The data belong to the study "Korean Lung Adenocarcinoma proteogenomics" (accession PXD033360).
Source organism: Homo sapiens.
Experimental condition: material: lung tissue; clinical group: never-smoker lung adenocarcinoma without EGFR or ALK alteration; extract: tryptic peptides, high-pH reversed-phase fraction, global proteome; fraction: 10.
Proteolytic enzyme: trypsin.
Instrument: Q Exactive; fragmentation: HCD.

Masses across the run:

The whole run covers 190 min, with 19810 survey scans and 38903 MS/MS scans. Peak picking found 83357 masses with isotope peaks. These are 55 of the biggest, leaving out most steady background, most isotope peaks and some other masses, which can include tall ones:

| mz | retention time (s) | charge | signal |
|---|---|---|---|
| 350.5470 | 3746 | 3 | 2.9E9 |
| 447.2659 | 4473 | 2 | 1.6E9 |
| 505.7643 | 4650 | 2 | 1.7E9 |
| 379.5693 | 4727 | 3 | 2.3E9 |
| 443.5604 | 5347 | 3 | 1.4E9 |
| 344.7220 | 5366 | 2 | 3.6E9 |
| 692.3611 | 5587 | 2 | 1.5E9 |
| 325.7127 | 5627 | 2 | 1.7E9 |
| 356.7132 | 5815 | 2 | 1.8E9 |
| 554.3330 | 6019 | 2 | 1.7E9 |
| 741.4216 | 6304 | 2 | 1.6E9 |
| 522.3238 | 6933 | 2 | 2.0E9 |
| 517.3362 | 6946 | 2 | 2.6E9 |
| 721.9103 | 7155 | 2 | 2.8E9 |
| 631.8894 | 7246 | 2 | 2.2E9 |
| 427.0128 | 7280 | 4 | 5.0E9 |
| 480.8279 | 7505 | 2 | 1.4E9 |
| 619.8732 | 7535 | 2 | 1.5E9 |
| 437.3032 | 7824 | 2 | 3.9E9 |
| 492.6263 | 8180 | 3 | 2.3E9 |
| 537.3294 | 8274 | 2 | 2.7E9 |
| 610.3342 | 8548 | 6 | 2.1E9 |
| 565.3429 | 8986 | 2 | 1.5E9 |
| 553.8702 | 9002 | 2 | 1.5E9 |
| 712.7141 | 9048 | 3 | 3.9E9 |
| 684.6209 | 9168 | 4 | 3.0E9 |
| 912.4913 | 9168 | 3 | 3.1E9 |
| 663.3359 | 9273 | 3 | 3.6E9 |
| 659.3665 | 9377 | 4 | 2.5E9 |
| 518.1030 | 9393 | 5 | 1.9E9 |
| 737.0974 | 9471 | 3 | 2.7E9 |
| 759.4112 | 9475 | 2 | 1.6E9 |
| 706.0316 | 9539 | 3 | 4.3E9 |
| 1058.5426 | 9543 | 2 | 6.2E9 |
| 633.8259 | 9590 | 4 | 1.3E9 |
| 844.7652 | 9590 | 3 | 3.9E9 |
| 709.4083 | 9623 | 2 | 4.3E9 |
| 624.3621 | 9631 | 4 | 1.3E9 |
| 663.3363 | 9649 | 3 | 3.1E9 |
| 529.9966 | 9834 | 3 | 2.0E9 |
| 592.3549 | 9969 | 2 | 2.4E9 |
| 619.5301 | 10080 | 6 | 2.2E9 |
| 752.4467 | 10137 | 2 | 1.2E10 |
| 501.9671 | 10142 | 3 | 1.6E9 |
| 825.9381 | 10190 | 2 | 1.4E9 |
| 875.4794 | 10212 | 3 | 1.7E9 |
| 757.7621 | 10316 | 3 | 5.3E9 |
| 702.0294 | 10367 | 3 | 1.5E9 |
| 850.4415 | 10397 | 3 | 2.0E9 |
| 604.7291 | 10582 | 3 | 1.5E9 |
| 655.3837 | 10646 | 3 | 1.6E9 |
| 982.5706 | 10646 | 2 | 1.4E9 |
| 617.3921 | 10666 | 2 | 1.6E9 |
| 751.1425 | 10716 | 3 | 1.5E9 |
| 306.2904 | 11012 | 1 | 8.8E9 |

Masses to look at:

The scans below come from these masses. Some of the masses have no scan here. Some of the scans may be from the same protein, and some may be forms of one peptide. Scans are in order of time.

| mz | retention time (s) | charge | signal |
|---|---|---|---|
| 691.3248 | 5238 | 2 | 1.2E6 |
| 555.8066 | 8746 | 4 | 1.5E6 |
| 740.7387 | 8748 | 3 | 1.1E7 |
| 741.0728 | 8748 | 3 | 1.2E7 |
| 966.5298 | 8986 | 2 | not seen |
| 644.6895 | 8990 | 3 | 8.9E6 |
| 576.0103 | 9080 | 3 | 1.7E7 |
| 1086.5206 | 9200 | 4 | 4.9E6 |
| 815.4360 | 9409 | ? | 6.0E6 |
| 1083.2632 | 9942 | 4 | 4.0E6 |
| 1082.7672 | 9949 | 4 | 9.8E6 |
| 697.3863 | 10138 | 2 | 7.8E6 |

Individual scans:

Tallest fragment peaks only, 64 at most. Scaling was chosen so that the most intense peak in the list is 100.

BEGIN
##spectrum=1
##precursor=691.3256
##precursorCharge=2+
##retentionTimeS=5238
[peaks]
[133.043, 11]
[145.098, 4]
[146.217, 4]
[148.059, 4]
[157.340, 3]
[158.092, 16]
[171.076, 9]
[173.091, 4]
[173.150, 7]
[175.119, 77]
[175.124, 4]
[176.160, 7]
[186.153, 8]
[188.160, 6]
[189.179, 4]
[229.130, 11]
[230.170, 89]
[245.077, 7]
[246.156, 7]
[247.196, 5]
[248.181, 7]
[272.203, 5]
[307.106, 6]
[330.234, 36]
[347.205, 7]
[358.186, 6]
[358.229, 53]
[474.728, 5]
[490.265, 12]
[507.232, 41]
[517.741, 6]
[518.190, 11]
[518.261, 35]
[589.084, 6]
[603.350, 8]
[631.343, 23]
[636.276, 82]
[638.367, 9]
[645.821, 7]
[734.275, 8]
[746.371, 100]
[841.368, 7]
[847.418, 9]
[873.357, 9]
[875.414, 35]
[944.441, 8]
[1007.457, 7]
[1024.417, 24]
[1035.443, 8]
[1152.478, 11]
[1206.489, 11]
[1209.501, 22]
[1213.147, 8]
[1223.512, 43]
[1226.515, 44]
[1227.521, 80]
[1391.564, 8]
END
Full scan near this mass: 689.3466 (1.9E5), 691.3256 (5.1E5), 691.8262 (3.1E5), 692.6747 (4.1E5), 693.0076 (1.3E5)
Top hit: (tmt)-QC(cam)IDEC(cam)TAR - very high, 99%
Protein: LYR motif-containing protein 1 (LYRM1, O43325)
Peaks accounted for: 175.119 -> y1; 246.156 -> y2; 347.205 -> y3; 507.232 -> y4; 636.276 -> y5; 1024.417 -> y8; 358.229 -> b1; 518.261 -> b2; 631.343 -> b3; 746.371 -> b4; 875.414 -> b5; 1035.443 -> b6; 158.092 -> y1-NH3; 229.130 -> y2-NH3; 734.275 -> y6-NH3; 330.234 -> a1; 490.265 -> a2; 603.350 -> a3; 847.418 -> a5; 145.098 -> int(TA-CO); 173.091 -> int(TA); 245.077 -> int(DE); 518.190 -> int(C(cam)IDE); 133.043 -> immonium C(cam); 230.170 -> intact tag

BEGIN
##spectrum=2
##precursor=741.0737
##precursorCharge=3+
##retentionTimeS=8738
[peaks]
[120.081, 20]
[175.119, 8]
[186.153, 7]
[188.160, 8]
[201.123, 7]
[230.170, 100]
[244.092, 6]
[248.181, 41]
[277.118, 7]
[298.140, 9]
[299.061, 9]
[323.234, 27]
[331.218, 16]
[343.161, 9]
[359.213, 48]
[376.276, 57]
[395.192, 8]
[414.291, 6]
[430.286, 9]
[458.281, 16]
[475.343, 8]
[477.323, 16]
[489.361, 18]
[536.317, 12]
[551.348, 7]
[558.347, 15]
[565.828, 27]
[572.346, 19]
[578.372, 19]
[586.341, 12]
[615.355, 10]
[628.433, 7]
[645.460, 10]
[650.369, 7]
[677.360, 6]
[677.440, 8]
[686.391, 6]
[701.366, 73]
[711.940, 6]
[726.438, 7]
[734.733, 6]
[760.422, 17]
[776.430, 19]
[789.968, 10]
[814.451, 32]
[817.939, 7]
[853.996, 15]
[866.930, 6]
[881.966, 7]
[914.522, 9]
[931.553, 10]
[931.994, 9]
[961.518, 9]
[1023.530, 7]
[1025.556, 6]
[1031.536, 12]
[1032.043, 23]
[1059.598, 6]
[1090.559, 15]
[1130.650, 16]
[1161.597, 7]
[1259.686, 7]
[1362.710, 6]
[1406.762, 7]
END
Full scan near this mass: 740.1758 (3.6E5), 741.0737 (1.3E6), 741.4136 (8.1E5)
Top hit: (tmt)-EVQDLFEAQGNDRLK(tmt) selected as M+1 - very high, 99%
Protein: Protein unc-45 homolog A (UNC45A, Q9H3U1)
Peaks accounted for: 376.276 -> y1; 489.361 -> y2; 645.460 -> y3; 323.234 -> y3(2+); 931.553 -> y6; 1130.650 -> y8; 565.828 -> y8(2+); 1259.686 -> y9; 1406.762 -> y10; 760.422 -> y11(2+); 817.939 -> y12(2+); 881.966 -> y13(2+); 359.213 -> b1; 458.281 -> b2; 586.341 -> b3; 701.366 -> b4; 814.451 -> b5; 961.518 -> b6; 1090.559 -> b7; 1161.597 -> b8; 628.433 -> y3-NH3; 914.522 -> y6-NH3; 331.218 -> a1; 430.286 -> a2; 558.347 -> a3; 734.733 -> parent-H2O(3+); 244.092 -> int(QD); 277.118 -> int(FE); 343.161 -> int(VQD); 120.081 -> immonium F; 230.170 -> intact tag

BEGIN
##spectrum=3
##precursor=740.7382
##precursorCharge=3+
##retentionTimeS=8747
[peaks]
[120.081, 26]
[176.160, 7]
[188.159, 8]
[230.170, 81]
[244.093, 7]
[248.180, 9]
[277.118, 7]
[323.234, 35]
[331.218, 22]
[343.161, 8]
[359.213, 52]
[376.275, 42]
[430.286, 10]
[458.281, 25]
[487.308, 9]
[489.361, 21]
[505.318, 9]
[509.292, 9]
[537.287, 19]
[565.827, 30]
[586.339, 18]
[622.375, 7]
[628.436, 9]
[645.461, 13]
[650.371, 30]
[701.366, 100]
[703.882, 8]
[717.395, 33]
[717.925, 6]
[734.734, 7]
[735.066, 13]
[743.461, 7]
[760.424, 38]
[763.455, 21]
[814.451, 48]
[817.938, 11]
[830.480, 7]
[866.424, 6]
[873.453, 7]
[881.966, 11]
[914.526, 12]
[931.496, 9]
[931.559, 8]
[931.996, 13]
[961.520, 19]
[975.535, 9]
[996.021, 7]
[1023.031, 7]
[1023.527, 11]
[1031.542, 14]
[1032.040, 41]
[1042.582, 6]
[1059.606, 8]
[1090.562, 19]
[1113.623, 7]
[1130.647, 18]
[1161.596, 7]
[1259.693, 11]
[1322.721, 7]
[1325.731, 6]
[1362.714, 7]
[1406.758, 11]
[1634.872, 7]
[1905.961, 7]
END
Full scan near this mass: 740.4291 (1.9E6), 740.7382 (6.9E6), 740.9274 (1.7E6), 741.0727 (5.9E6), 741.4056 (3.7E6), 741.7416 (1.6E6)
Top hit: (tmt)-EVQDLFEAQGNDRLK(tmt) - very high, 99%
Protein: Protein unc-45 homolog A (UNC45A, Q9H3U1)
Peaks accounted for: 376.275 -> y1; 489.361 -> y2; 645.461 -> y3; 323.234 -> y3(2+); 931.559 -> y6; 1059.606 -> y7; 1130.647 -> y8; 565.827 -> y8(2+); 1259.693 -> y9; 1406.758 -> y10; 703.882 -> y10(2+); 760.424 -> y11(2+); 1634.872 -> y12; 817.938 -> y12(2+); 881.966 -> y13(2+); 931.496 -> y14(2+); 359.213 -> b1; 458.281 -> b2; 586.339 -> b3; 701.366 -> b4; 814.451 -> b5; 961.520 -> b6; 1090.562 -> b7; 1161.596 -> b8; 866.424 -> b13(2+); 628.436 -> y3-NH3; 743.461 -> y4-NH3; 914.526 -> y6-NH3; 1042.582 -> y7-NH3; 1113.623 -> y8-NH3; 873.453 -> y13-NH3(2+); 331.218 -> a1; 430.286 -> a2; 734.734 -> parent-H2O(3+); 735.066 -> parent-NH3(3+); 244.093 -> int(QD); 277.118 -> int(FE); 343.161 -> int(VQD); 120.081 -> immonium F; 230.170 -> intact tag; 931.996 -> y14(2+)+i

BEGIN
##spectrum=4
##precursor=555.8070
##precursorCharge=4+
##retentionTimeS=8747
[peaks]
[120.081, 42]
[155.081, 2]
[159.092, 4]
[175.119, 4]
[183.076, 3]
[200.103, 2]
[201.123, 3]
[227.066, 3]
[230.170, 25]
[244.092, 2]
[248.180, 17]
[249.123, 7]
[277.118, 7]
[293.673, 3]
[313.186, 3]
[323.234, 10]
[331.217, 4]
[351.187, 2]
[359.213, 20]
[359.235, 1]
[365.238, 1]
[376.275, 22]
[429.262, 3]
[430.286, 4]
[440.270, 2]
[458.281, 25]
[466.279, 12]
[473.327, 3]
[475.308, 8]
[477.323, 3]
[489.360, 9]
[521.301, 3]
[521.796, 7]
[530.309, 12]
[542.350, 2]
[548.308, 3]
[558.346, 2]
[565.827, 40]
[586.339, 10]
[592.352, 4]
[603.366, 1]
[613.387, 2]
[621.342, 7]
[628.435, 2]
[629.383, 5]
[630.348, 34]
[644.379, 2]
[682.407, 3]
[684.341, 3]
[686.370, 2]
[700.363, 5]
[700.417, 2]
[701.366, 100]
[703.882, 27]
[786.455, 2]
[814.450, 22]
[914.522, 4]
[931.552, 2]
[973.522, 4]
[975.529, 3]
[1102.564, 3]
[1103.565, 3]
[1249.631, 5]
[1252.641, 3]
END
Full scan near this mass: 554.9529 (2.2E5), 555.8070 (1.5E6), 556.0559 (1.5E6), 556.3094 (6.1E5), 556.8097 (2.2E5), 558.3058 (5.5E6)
Same neutral mass as scan 3, at another charge and at about the same time. Recurring here: that scan's b4, b5, y1, y2, y3(2+), y6, y8(2+) and y10(2+).
Top hit: (tmt)-EVQDLFEAQGNDRLK(tmt) - very high, 99%
Protein: Protein unc-45 homolog A (UNC45A, Q9H3U1)
Peaks accounted for: 376.275 -> y1; 489.360 -> y2; 323.234 -> y3(2+); 931.552 -> y6; 466.279 -> y6(2+); 530.309 -> y7(2+); 565.827 -> y8(2+); 630.348 -> y9(2+); 703.882 -> y10(2+); 621.342 -> y14(3+); 359.213 -> b1; 458.281 -> b2; 586.339 -> b3; 701.366 -> b4; 814.450 -> b5; 628.435 -> y3-NH3; 914.522 -> y6-NH3; 521.301 -> y7-H2O(2+); 521.796 -> y7-NH3(2+); 440.270 -> b2-H2O; 684.341 -> b4-NH3; 331.217 -> a1; 430.286 -> a2; 558.346 -> a3; 786.455 -> a5; 200.103 -> int(AQ); 244.092 -> int(QD); 249.123 -> int(FE-CO); 277.118 -> int(FE); 120.081 -> immonium F; 230.170 -> intact tag

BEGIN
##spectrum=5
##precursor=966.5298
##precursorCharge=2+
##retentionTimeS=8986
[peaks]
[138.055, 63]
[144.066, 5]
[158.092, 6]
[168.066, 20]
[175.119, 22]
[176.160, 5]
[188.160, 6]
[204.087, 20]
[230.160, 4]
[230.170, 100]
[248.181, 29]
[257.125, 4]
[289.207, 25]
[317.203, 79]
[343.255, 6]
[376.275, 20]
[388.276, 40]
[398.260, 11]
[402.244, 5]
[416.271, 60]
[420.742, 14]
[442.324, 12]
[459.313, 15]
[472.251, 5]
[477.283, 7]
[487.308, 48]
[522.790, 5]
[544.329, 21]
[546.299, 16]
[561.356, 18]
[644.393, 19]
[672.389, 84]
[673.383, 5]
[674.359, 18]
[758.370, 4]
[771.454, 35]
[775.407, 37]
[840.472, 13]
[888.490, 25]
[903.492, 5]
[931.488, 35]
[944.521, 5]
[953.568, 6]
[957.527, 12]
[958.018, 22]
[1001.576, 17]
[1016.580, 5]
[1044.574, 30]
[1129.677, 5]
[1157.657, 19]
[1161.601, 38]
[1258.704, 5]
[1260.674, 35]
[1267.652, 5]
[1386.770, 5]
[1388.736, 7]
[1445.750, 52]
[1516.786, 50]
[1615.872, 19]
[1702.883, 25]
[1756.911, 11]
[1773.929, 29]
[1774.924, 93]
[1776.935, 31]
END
Top hit: (tmt)-SVAGQVC(cam)LITGAGSGLGR - very high, 99%
Protein: Retinol dehydrogenase 10 (RDH10, Q8IZV5)
Peaks accounted for: 175.119 -> y1; 402.244 -> y4; 546.299 -> y6; 674.359 -> y8; 775.407 -> y9; 888.490 -> y10; 1001.576 -> y11; 1161.601 -> y12; 1260.674 -> y13; 1388.736 -> y14; 1445.750 -> y15; 1516.786 -> y16; 1615.872 -> y17; 317.203 -> b1; 416.271 -> b2; 487.308 -> b3; 544.329 -> b4; 672.389 -> b5; 771.454 -> b6; 931.488 -> b7; 1044.574 -> b8; 1157.657 -> b9; 1258.704 -> b10; 1386.770 -> b12; 158.092 -> y1-NH3; 472.251 -> y5-NH3; 398.260 -> b2-H2O; 289.207 -> a1; 388.276 -> a2; 459.313 -> a3; 644.393 -> a5; 903.492 -> a7; 1016.580 -> a8; 957.527 -> parent-H2O(2+); 958.018 -> parent-NH3(2+); 257.125 -> int(AGQ); 230.170 -> intact tag

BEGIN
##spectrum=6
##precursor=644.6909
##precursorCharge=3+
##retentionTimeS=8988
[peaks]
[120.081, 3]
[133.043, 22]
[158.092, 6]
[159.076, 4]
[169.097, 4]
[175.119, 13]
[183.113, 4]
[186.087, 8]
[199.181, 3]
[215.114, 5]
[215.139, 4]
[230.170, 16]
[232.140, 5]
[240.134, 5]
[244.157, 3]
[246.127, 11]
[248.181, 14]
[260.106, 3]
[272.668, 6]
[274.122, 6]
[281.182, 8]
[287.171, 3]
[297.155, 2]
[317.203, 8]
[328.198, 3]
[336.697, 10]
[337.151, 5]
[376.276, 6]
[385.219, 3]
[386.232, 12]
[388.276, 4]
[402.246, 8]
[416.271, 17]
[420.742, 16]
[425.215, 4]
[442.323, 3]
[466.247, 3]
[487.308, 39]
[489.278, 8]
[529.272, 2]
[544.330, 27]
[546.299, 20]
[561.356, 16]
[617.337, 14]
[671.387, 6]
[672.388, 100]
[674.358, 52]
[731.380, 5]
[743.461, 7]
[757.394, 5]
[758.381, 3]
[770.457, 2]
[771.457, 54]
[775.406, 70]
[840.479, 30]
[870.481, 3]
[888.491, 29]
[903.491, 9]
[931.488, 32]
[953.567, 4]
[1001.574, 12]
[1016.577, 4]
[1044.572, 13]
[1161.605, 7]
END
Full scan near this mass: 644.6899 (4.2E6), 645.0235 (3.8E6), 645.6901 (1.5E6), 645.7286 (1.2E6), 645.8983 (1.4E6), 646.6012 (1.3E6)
The same neutral mass as scan 5, at another charge and at about the same time. The peaks in common include that scan's y1, y4, y6, y8, y9, y10, y11 and y12.
Top hit: (tmt)-SVAGQVC(cam)LITGAGSGLGR - very high, 99%
Protein: Retinol dehydrogenase 10 (RDH10, Q8IZV5)
Peaks accounted for: 175.119 -> y1; 232.140 -> y2; 402.246 -> y4; 489.278 -> y5; 546.299 -> y6; 617.337 -> y7; 674.358 -> y8; 775.406 -> y9; 888.491 -> y10; 1001.574 -> y11; 1161.605 -> y12; 317.203 -> b1; 416.271 -> b2; 487.308 -> b3; 544.330 -> b4; 672.388 -> b5; 771.457 -> b6; 931.488 -> b7; 1044.572 -> b8; 158.092 -> y1-NH3; 215.114 -> y2-NH3; 328.198 -> y3-NH3; 385.219 -> y4-NH3; 529.272 -> y6-NH3; 757.394 -> y9-H2O; 758.381 -> y9-NH3; 870.481 -> y10-H2O; 388.276 -> a2; 743.461 -> a6; 903.491 -> a7; 1016.577 -> a8; 159.076 -> int(TG); 186.087 -> int(GQ); 215.139 -> int(IT); 246.127 -> int(C(cam)L-CO); 260.106 -> int(VC(cam)); 274.122 -> int(C(cam)L); 133.043 -> immonium C(cam); 230.170 -> intact tag

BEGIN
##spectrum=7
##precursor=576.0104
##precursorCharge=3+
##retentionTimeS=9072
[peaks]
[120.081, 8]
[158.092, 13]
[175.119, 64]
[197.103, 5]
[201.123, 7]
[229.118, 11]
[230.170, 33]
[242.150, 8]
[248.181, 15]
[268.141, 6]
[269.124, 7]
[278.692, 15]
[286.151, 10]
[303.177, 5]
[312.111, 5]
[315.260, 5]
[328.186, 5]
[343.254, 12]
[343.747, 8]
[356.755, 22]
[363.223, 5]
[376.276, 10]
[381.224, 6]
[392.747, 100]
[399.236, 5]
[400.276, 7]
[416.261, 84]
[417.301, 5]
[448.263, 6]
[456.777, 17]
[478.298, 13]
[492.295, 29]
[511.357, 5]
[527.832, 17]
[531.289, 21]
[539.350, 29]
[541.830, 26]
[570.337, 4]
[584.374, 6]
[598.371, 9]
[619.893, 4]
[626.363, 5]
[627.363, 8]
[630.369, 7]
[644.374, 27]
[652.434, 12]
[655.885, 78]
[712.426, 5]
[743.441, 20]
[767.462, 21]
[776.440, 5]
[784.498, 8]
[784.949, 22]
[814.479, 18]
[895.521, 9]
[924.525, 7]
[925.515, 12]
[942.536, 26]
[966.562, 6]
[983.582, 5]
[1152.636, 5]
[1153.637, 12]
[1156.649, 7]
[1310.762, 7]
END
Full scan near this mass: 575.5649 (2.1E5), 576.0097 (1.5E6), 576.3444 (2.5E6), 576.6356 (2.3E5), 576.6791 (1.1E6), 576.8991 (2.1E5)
Top hit: (tmt)-LGRLDQAVLDLQR - very high, 99%
Protein: Protein unc-45 homolog A (UNC45A, Q9H3U1)
Peaks accounted for: 175.119 -> y1; 303.177 -> y2; 416.261 -> y3; 531.289 -> y4; 644.374 -> y5; 743.441 -> y6; 814.479 -> y7; 942.536 -> y8; 343.254 -> b1; 400.276 -> b2; 278.692 -> b3(2+); 392.747 -> b5(2+); 456.777 -> b6(2+); 983.582 -> b7; 492.295 -> b7(2+); 541.830 -> b8(2+); 598.371 -> b9(2+); 1310.762 -> b10; 655.885 -> b10(2+); 712.426 -> b11(2+); 158.092 -> y1-NH3; 286.151 -> y2-NH3; 399.236 -> y3-NH3; 626.363 -> y5-H2O; 363.223 -> y6-H2O(2+); 924.525 -> y8-H2O; 925.515 -> y8-NH3; 1152.636 -> y10-H2O; 539.350 -> b3-NH3; 652.434 -> b4-NH3; 767.462 -> b5-NH3; 895.521 -> b6-NH3; 448.263 -> b6-NH3(2+); 966.562 -> b7-NH3; 315.260 -> a1; 570.337 -> parent-NH3(3+); 201.123 -> int(LD-CO); 229.118 -> int(LD); 242.150 -> int(LQ); 328.186 -> int(VLD); 230.170 -> intact tag

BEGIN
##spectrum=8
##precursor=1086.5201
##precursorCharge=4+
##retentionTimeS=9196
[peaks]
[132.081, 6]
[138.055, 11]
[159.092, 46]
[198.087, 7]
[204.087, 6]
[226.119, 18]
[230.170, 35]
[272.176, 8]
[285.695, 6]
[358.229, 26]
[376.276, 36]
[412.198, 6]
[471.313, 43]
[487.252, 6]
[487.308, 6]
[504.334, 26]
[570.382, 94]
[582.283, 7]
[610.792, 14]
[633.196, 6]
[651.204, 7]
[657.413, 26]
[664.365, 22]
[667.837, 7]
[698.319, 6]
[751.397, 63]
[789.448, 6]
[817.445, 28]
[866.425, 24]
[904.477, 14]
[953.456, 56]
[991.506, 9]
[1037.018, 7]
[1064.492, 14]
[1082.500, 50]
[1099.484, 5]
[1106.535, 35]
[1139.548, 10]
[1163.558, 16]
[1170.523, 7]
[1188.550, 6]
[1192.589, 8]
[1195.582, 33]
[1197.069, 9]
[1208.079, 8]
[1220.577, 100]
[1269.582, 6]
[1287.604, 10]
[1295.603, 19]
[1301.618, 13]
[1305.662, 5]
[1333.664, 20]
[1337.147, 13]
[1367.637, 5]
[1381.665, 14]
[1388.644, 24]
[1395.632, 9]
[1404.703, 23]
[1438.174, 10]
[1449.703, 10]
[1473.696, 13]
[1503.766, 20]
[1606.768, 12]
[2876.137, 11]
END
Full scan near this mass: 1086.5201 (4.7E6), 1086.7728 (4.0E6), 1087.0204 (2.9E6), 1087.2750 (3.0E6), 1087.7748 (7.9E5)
Top hit: (tmt)-QLVSC(cam)SSDGGIAVWNM(ox)DVSREEAPQWLESDSC(cam)QK(tmt) - very high, 99%
Protein: WD repeat and FYVE domain-containing protein 1 (WDFY1, Q8IWB7)
Peaks accounted for: 376.276 -> y1; 504.334 -> y2; 664.365 -> y3; 751.397 -> y4; 866.425 -> y5; 953.456 -> y6; 1082.500 -> y7; 1195.582 -> y8; 1381.665 -> y9; 1606.768 -> y11; 1139.548 -> y17(2+); 1197.069 -> y18(2+); 358.229 -> b1; 471.313 -> b2; 570.382 -> b3; 657.413 -> b4; 817.445 -> b5; 904.477 -> b6; 991.506 -> b7; 1106.535 -> b8; 1163.558 -> b9; 1220.577 -> b10; 1333.664 -> b11; 1404.703 -> b12; 1503.766 -> b13; 487.308 -> y2-NH3; 1064.492 -> y7-H2O; 1188.550 -> y18-NH3(2+); 789.448 -> a5; 1192.589 -> a10; 1305.662 -> a11; 226.119 -> int(PQ); 412.198 -> int(PQW); 159.092 -> immonium W; 230.170 -> intact tag

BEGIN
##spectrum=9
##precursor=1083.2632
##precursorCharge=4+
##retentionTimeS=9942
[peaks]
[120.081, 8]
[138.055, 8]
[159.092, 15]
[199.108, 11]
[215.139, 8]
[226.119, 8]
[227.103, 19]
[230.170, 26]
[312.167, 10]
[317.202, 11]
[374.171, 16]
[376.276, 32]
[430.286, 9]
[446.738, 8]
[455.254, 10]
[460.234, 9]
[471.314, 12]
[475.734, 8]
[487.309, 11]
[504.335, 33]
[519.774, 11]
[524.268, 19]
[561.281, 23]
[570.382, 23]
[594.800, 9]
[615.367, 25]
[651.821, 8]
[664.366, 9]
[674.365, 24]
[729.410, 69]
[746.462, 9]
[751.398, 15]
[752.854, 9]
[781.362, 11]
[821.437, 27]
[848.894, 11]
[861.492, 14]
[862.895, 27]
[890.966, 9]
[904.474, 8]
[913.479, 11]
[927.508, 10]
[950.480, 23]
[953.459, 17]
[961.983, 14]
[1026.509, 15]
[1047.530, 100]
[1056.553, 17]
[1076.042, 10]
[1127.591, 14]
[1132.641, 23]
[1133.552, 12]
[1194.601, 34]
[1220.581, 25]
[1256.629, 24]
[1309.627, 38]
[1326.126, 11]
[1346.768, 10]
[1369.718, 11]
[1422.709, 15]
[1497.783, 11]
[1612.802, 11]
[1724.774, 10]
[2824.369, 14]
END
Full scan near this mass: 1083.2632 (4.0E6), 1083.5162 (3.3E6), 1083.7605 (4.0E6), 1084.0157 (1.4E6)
Top hit: (tmt)-QLVSC(cam)SSDGGIAVWN(deam)MDVSREEAPQWLESDSC(cam)QK(tmt) selected as M+2 - moderate, 80%
Protein: WD repeat and FYVE domain-containing protein 1 (WDFY1, Q8IWB7), if the peptide is right
Peaks accounted for: 376.276 -> y1; 504.335 -> y2; 664.366 -> y3; 751.398 -> y4; 953.459 -> y6; 471.314 -> b2; 570.382 -> b3; 904.474 -> b6; 1220.581 -> b10; 1326.126 -> b22(2+); 487.309 -> y2-NH3; 159.092 -> immonium W; 230.170 -> intact tag

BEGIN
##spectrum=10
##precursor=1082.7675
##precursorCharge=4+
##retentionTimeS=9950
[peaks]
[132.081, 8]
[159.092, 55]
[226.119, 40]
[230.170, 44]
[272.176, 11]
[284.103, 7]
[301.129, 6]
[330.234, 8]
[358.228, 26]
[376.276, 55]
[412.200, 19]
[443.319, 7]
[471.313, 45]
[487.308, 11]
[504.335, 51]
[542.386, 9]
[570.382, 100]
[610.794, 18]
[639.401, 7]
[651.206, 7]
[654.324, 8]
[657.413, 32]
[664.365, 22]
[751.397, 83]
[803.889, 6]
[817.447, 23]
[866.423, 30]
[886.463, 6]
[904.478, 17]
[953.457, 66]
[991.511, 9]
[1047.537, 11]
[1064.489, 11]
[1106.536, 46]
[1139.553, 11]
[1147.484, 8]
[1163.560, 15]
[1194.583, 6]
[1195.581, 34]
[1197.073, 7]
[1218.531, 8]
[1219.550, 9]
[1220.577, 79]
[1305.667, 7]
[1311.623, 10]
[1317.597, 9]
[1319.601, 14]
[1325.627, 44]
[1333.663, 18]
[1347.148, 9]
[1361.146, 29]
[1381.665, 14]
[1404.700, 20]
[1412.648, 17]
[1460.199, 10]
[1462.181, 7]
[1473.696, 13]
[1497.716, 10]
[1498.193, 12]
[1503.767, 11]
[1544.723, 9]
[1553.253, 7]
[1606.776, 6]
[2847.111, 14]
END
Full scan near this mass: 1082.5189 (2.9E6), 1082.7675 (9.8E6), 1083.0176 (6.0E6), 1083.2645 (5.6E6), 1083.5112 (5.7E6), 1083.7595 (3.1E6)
Top hit: (tmt)-QLVSC(cam)SSDGGIAVWNMDVSREEAPQWLESDSC(cam)QK(tmt) selected as M+1 - very high, 99%
Protein: WD repeat and FYVE domain-containing protein 1 (WDFY1, Q8IWB7)
Peaks accounted for: 376.276 -> y1; 504.335 -> y2; 664.365 -> y3; 751.397 -> y4; 866.423 -> y5; 953.457 -> y6; 1195.581 -> y8; 1381.665 -> y9; 1606.776 -> y11; 803.889 -> y11(2+); 1139.553 -> y17(2+); 1197.073 -> y18(2+); 1319.601 -> y20(2+); 1412.648 -> y21(2+); 1462.181 -> y22(2+); 358.228 -> b1; 471.313 -> b2; 570.382 -> b3; 657.413 -> b4; 817.447 -> b5; 904.478 -> b6; 991.511 -> b7; 1106.536 -> b8; 1163.560 -> b9; 1220.577 -> b10; 1333.663 -> b11; 1404.700 -> b12; 1503.767 -> b13; 1325.627 -> b22(2+); 1361.146 -> b23(2+); 1473.696 -> b25(2+); 487.308 -> y2-NH3; 1064.489 -> y7-H2O; 639.401 -> b4-H2O; 886.463 -> b6-H2O; 330.234 -> a1; 443.319 -> a2; 542.386 -> a3; 1305.667 -> a11; 226.119 -> int(PQ); 301.129 -> int(WN); 412.200 -> int(PQW); 654.324 -> int(PQWLE); 159.092 -> immonium W; 230.170 -> intact tag

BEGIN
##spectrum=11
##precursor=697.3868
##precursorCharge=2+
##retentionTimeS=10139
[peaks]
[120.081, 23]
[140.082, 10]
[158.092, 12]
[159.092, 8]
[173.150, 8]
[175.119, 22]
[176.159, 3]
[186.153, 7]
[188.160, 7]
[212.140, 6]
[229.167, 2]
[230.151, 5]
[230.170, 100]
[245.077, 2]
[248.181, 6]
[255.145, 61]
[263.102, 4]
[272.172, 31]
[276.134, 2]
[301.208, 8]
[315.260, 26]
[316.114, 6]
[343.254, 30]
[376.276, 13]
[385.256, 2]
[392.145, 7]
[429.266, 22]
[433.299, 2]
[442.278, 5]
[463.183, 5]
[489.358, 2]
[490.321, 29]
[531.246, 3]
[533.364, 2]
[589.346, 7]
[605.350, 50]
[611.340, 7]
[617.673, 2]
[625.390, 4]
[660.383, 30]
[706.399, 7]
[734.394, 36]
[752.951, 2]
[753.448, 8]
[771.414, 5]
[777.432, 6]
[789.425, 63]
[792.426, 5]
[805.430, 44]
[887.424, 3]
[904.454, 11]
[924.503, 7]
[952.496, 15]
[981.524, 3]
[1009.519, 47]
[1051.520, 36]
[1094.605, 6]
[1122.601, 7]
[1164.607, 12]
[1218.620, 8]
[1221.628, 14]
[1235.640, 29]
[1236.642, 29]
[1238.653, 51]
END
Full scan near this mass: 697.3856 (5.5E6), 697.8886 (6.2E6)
Top hit: (tmt)-LFDQ(deam)AFGLPR - very high, 99%
Protein: Heat shock protein beta-1 (HSPB1, P04792)
Peaks accounted for: 175.119 -> y1; 272.172 -> y2; 385.256 -> y3; 442.278 -> y4; 589.346 -> y5; 660.383 -> y6; 789.425 -> y7; 904.454 -> y8; 1051.520 -> y9; 343.254 -> b1; 490.321 -> b2; 605.350 -> b3; 734.394 -> b4; 805.430 -> b5; 952.496 -> b6; 1009.519 -> b7; 1122.601 -> b8; 158.092 -> y1-NH3; 255.145 -> y2-NH3; 887.424 -> y8-NH3; 315.260 -> a1; 706.399 -> a4; 777.432 -> a5; 924.503 -> a6; 981.524 -> a7; 1094.605 -> a8; 245.077 -> int(DQ(deam)); 263.102 -> int(FD); 276.134 -> int(AFG); 316.114 -> int(DQ(deam)A); 392.145 -> int(FDQ(deam)); 463.183 -> int(FDQ(deam)A); 120.081 -> immonium F; 230.170 -> intact tag

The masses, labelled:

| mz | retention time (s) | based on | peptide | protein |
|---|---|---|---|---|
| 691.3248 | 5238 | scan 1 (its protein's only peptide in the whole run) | (tmt)-QC(cam)IDEC(cam)TAR | LYRM1 (rests on one peptide) |
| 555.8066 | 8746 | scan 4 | (tmt)-EVQDLFEAQGNDRLK(tmt) | UNC45A |
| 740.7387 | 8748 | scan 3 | (tmt)-EVQDLFEAQGNDRLK(tmt) | UNC45A |
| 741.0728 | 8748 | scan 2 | (tmt)-EVQDLFEAQGNDRLK(tmt) selected as M+1 | UNC45A |
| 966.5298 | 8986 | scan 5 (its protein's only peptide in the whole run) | (tmt)-SVAGQVC(cam)LITGAGSGLGR | RDH10 (rests on one peptide) |
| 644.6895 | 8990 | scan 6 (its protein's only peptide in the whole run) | (tmt)-SVAGQVC(cam)LITGAGSGLGR | RDH10 (rests on one peptide) |
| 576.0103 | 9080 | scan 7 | (tmt)-LGRLDQAVLDLQR | UNC45A |
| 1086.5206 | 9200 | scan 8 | (tmt)-QLVSC(cam)SSDGGIAVWNM(ox)DVSREEAPQWLESDSC(cam)QK(tmt) | WDFY1 |
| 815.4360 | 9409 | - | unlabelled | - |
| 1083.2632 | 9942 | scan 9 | (tmt)-QLVSC(cam)SSDGGIAVWN(deam)MDVSREEAPQWLESDSC(cam)QK(tmt) selected as M+2 (uncertain) | WDFY1, if the peptide is right |
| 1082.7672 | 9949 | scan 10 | (tmt)-QLVSC(cam)SSDGGIAVWNMDVSREEAPQWLESDSC(cam)QK(tmt) selected as M+1 | WDFY1 |
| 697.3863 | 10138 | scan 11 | (tmt)-LFDQ(deam)AFGLPR | HSPB1 |

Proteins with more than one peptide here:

- Scans 2, 3, 4 and 7: 2 peptides of Protein unc-45 homolog A (UNC45A, Q9H3U1). These scans cover residues 105-117 and 807-821 of its 944 residues.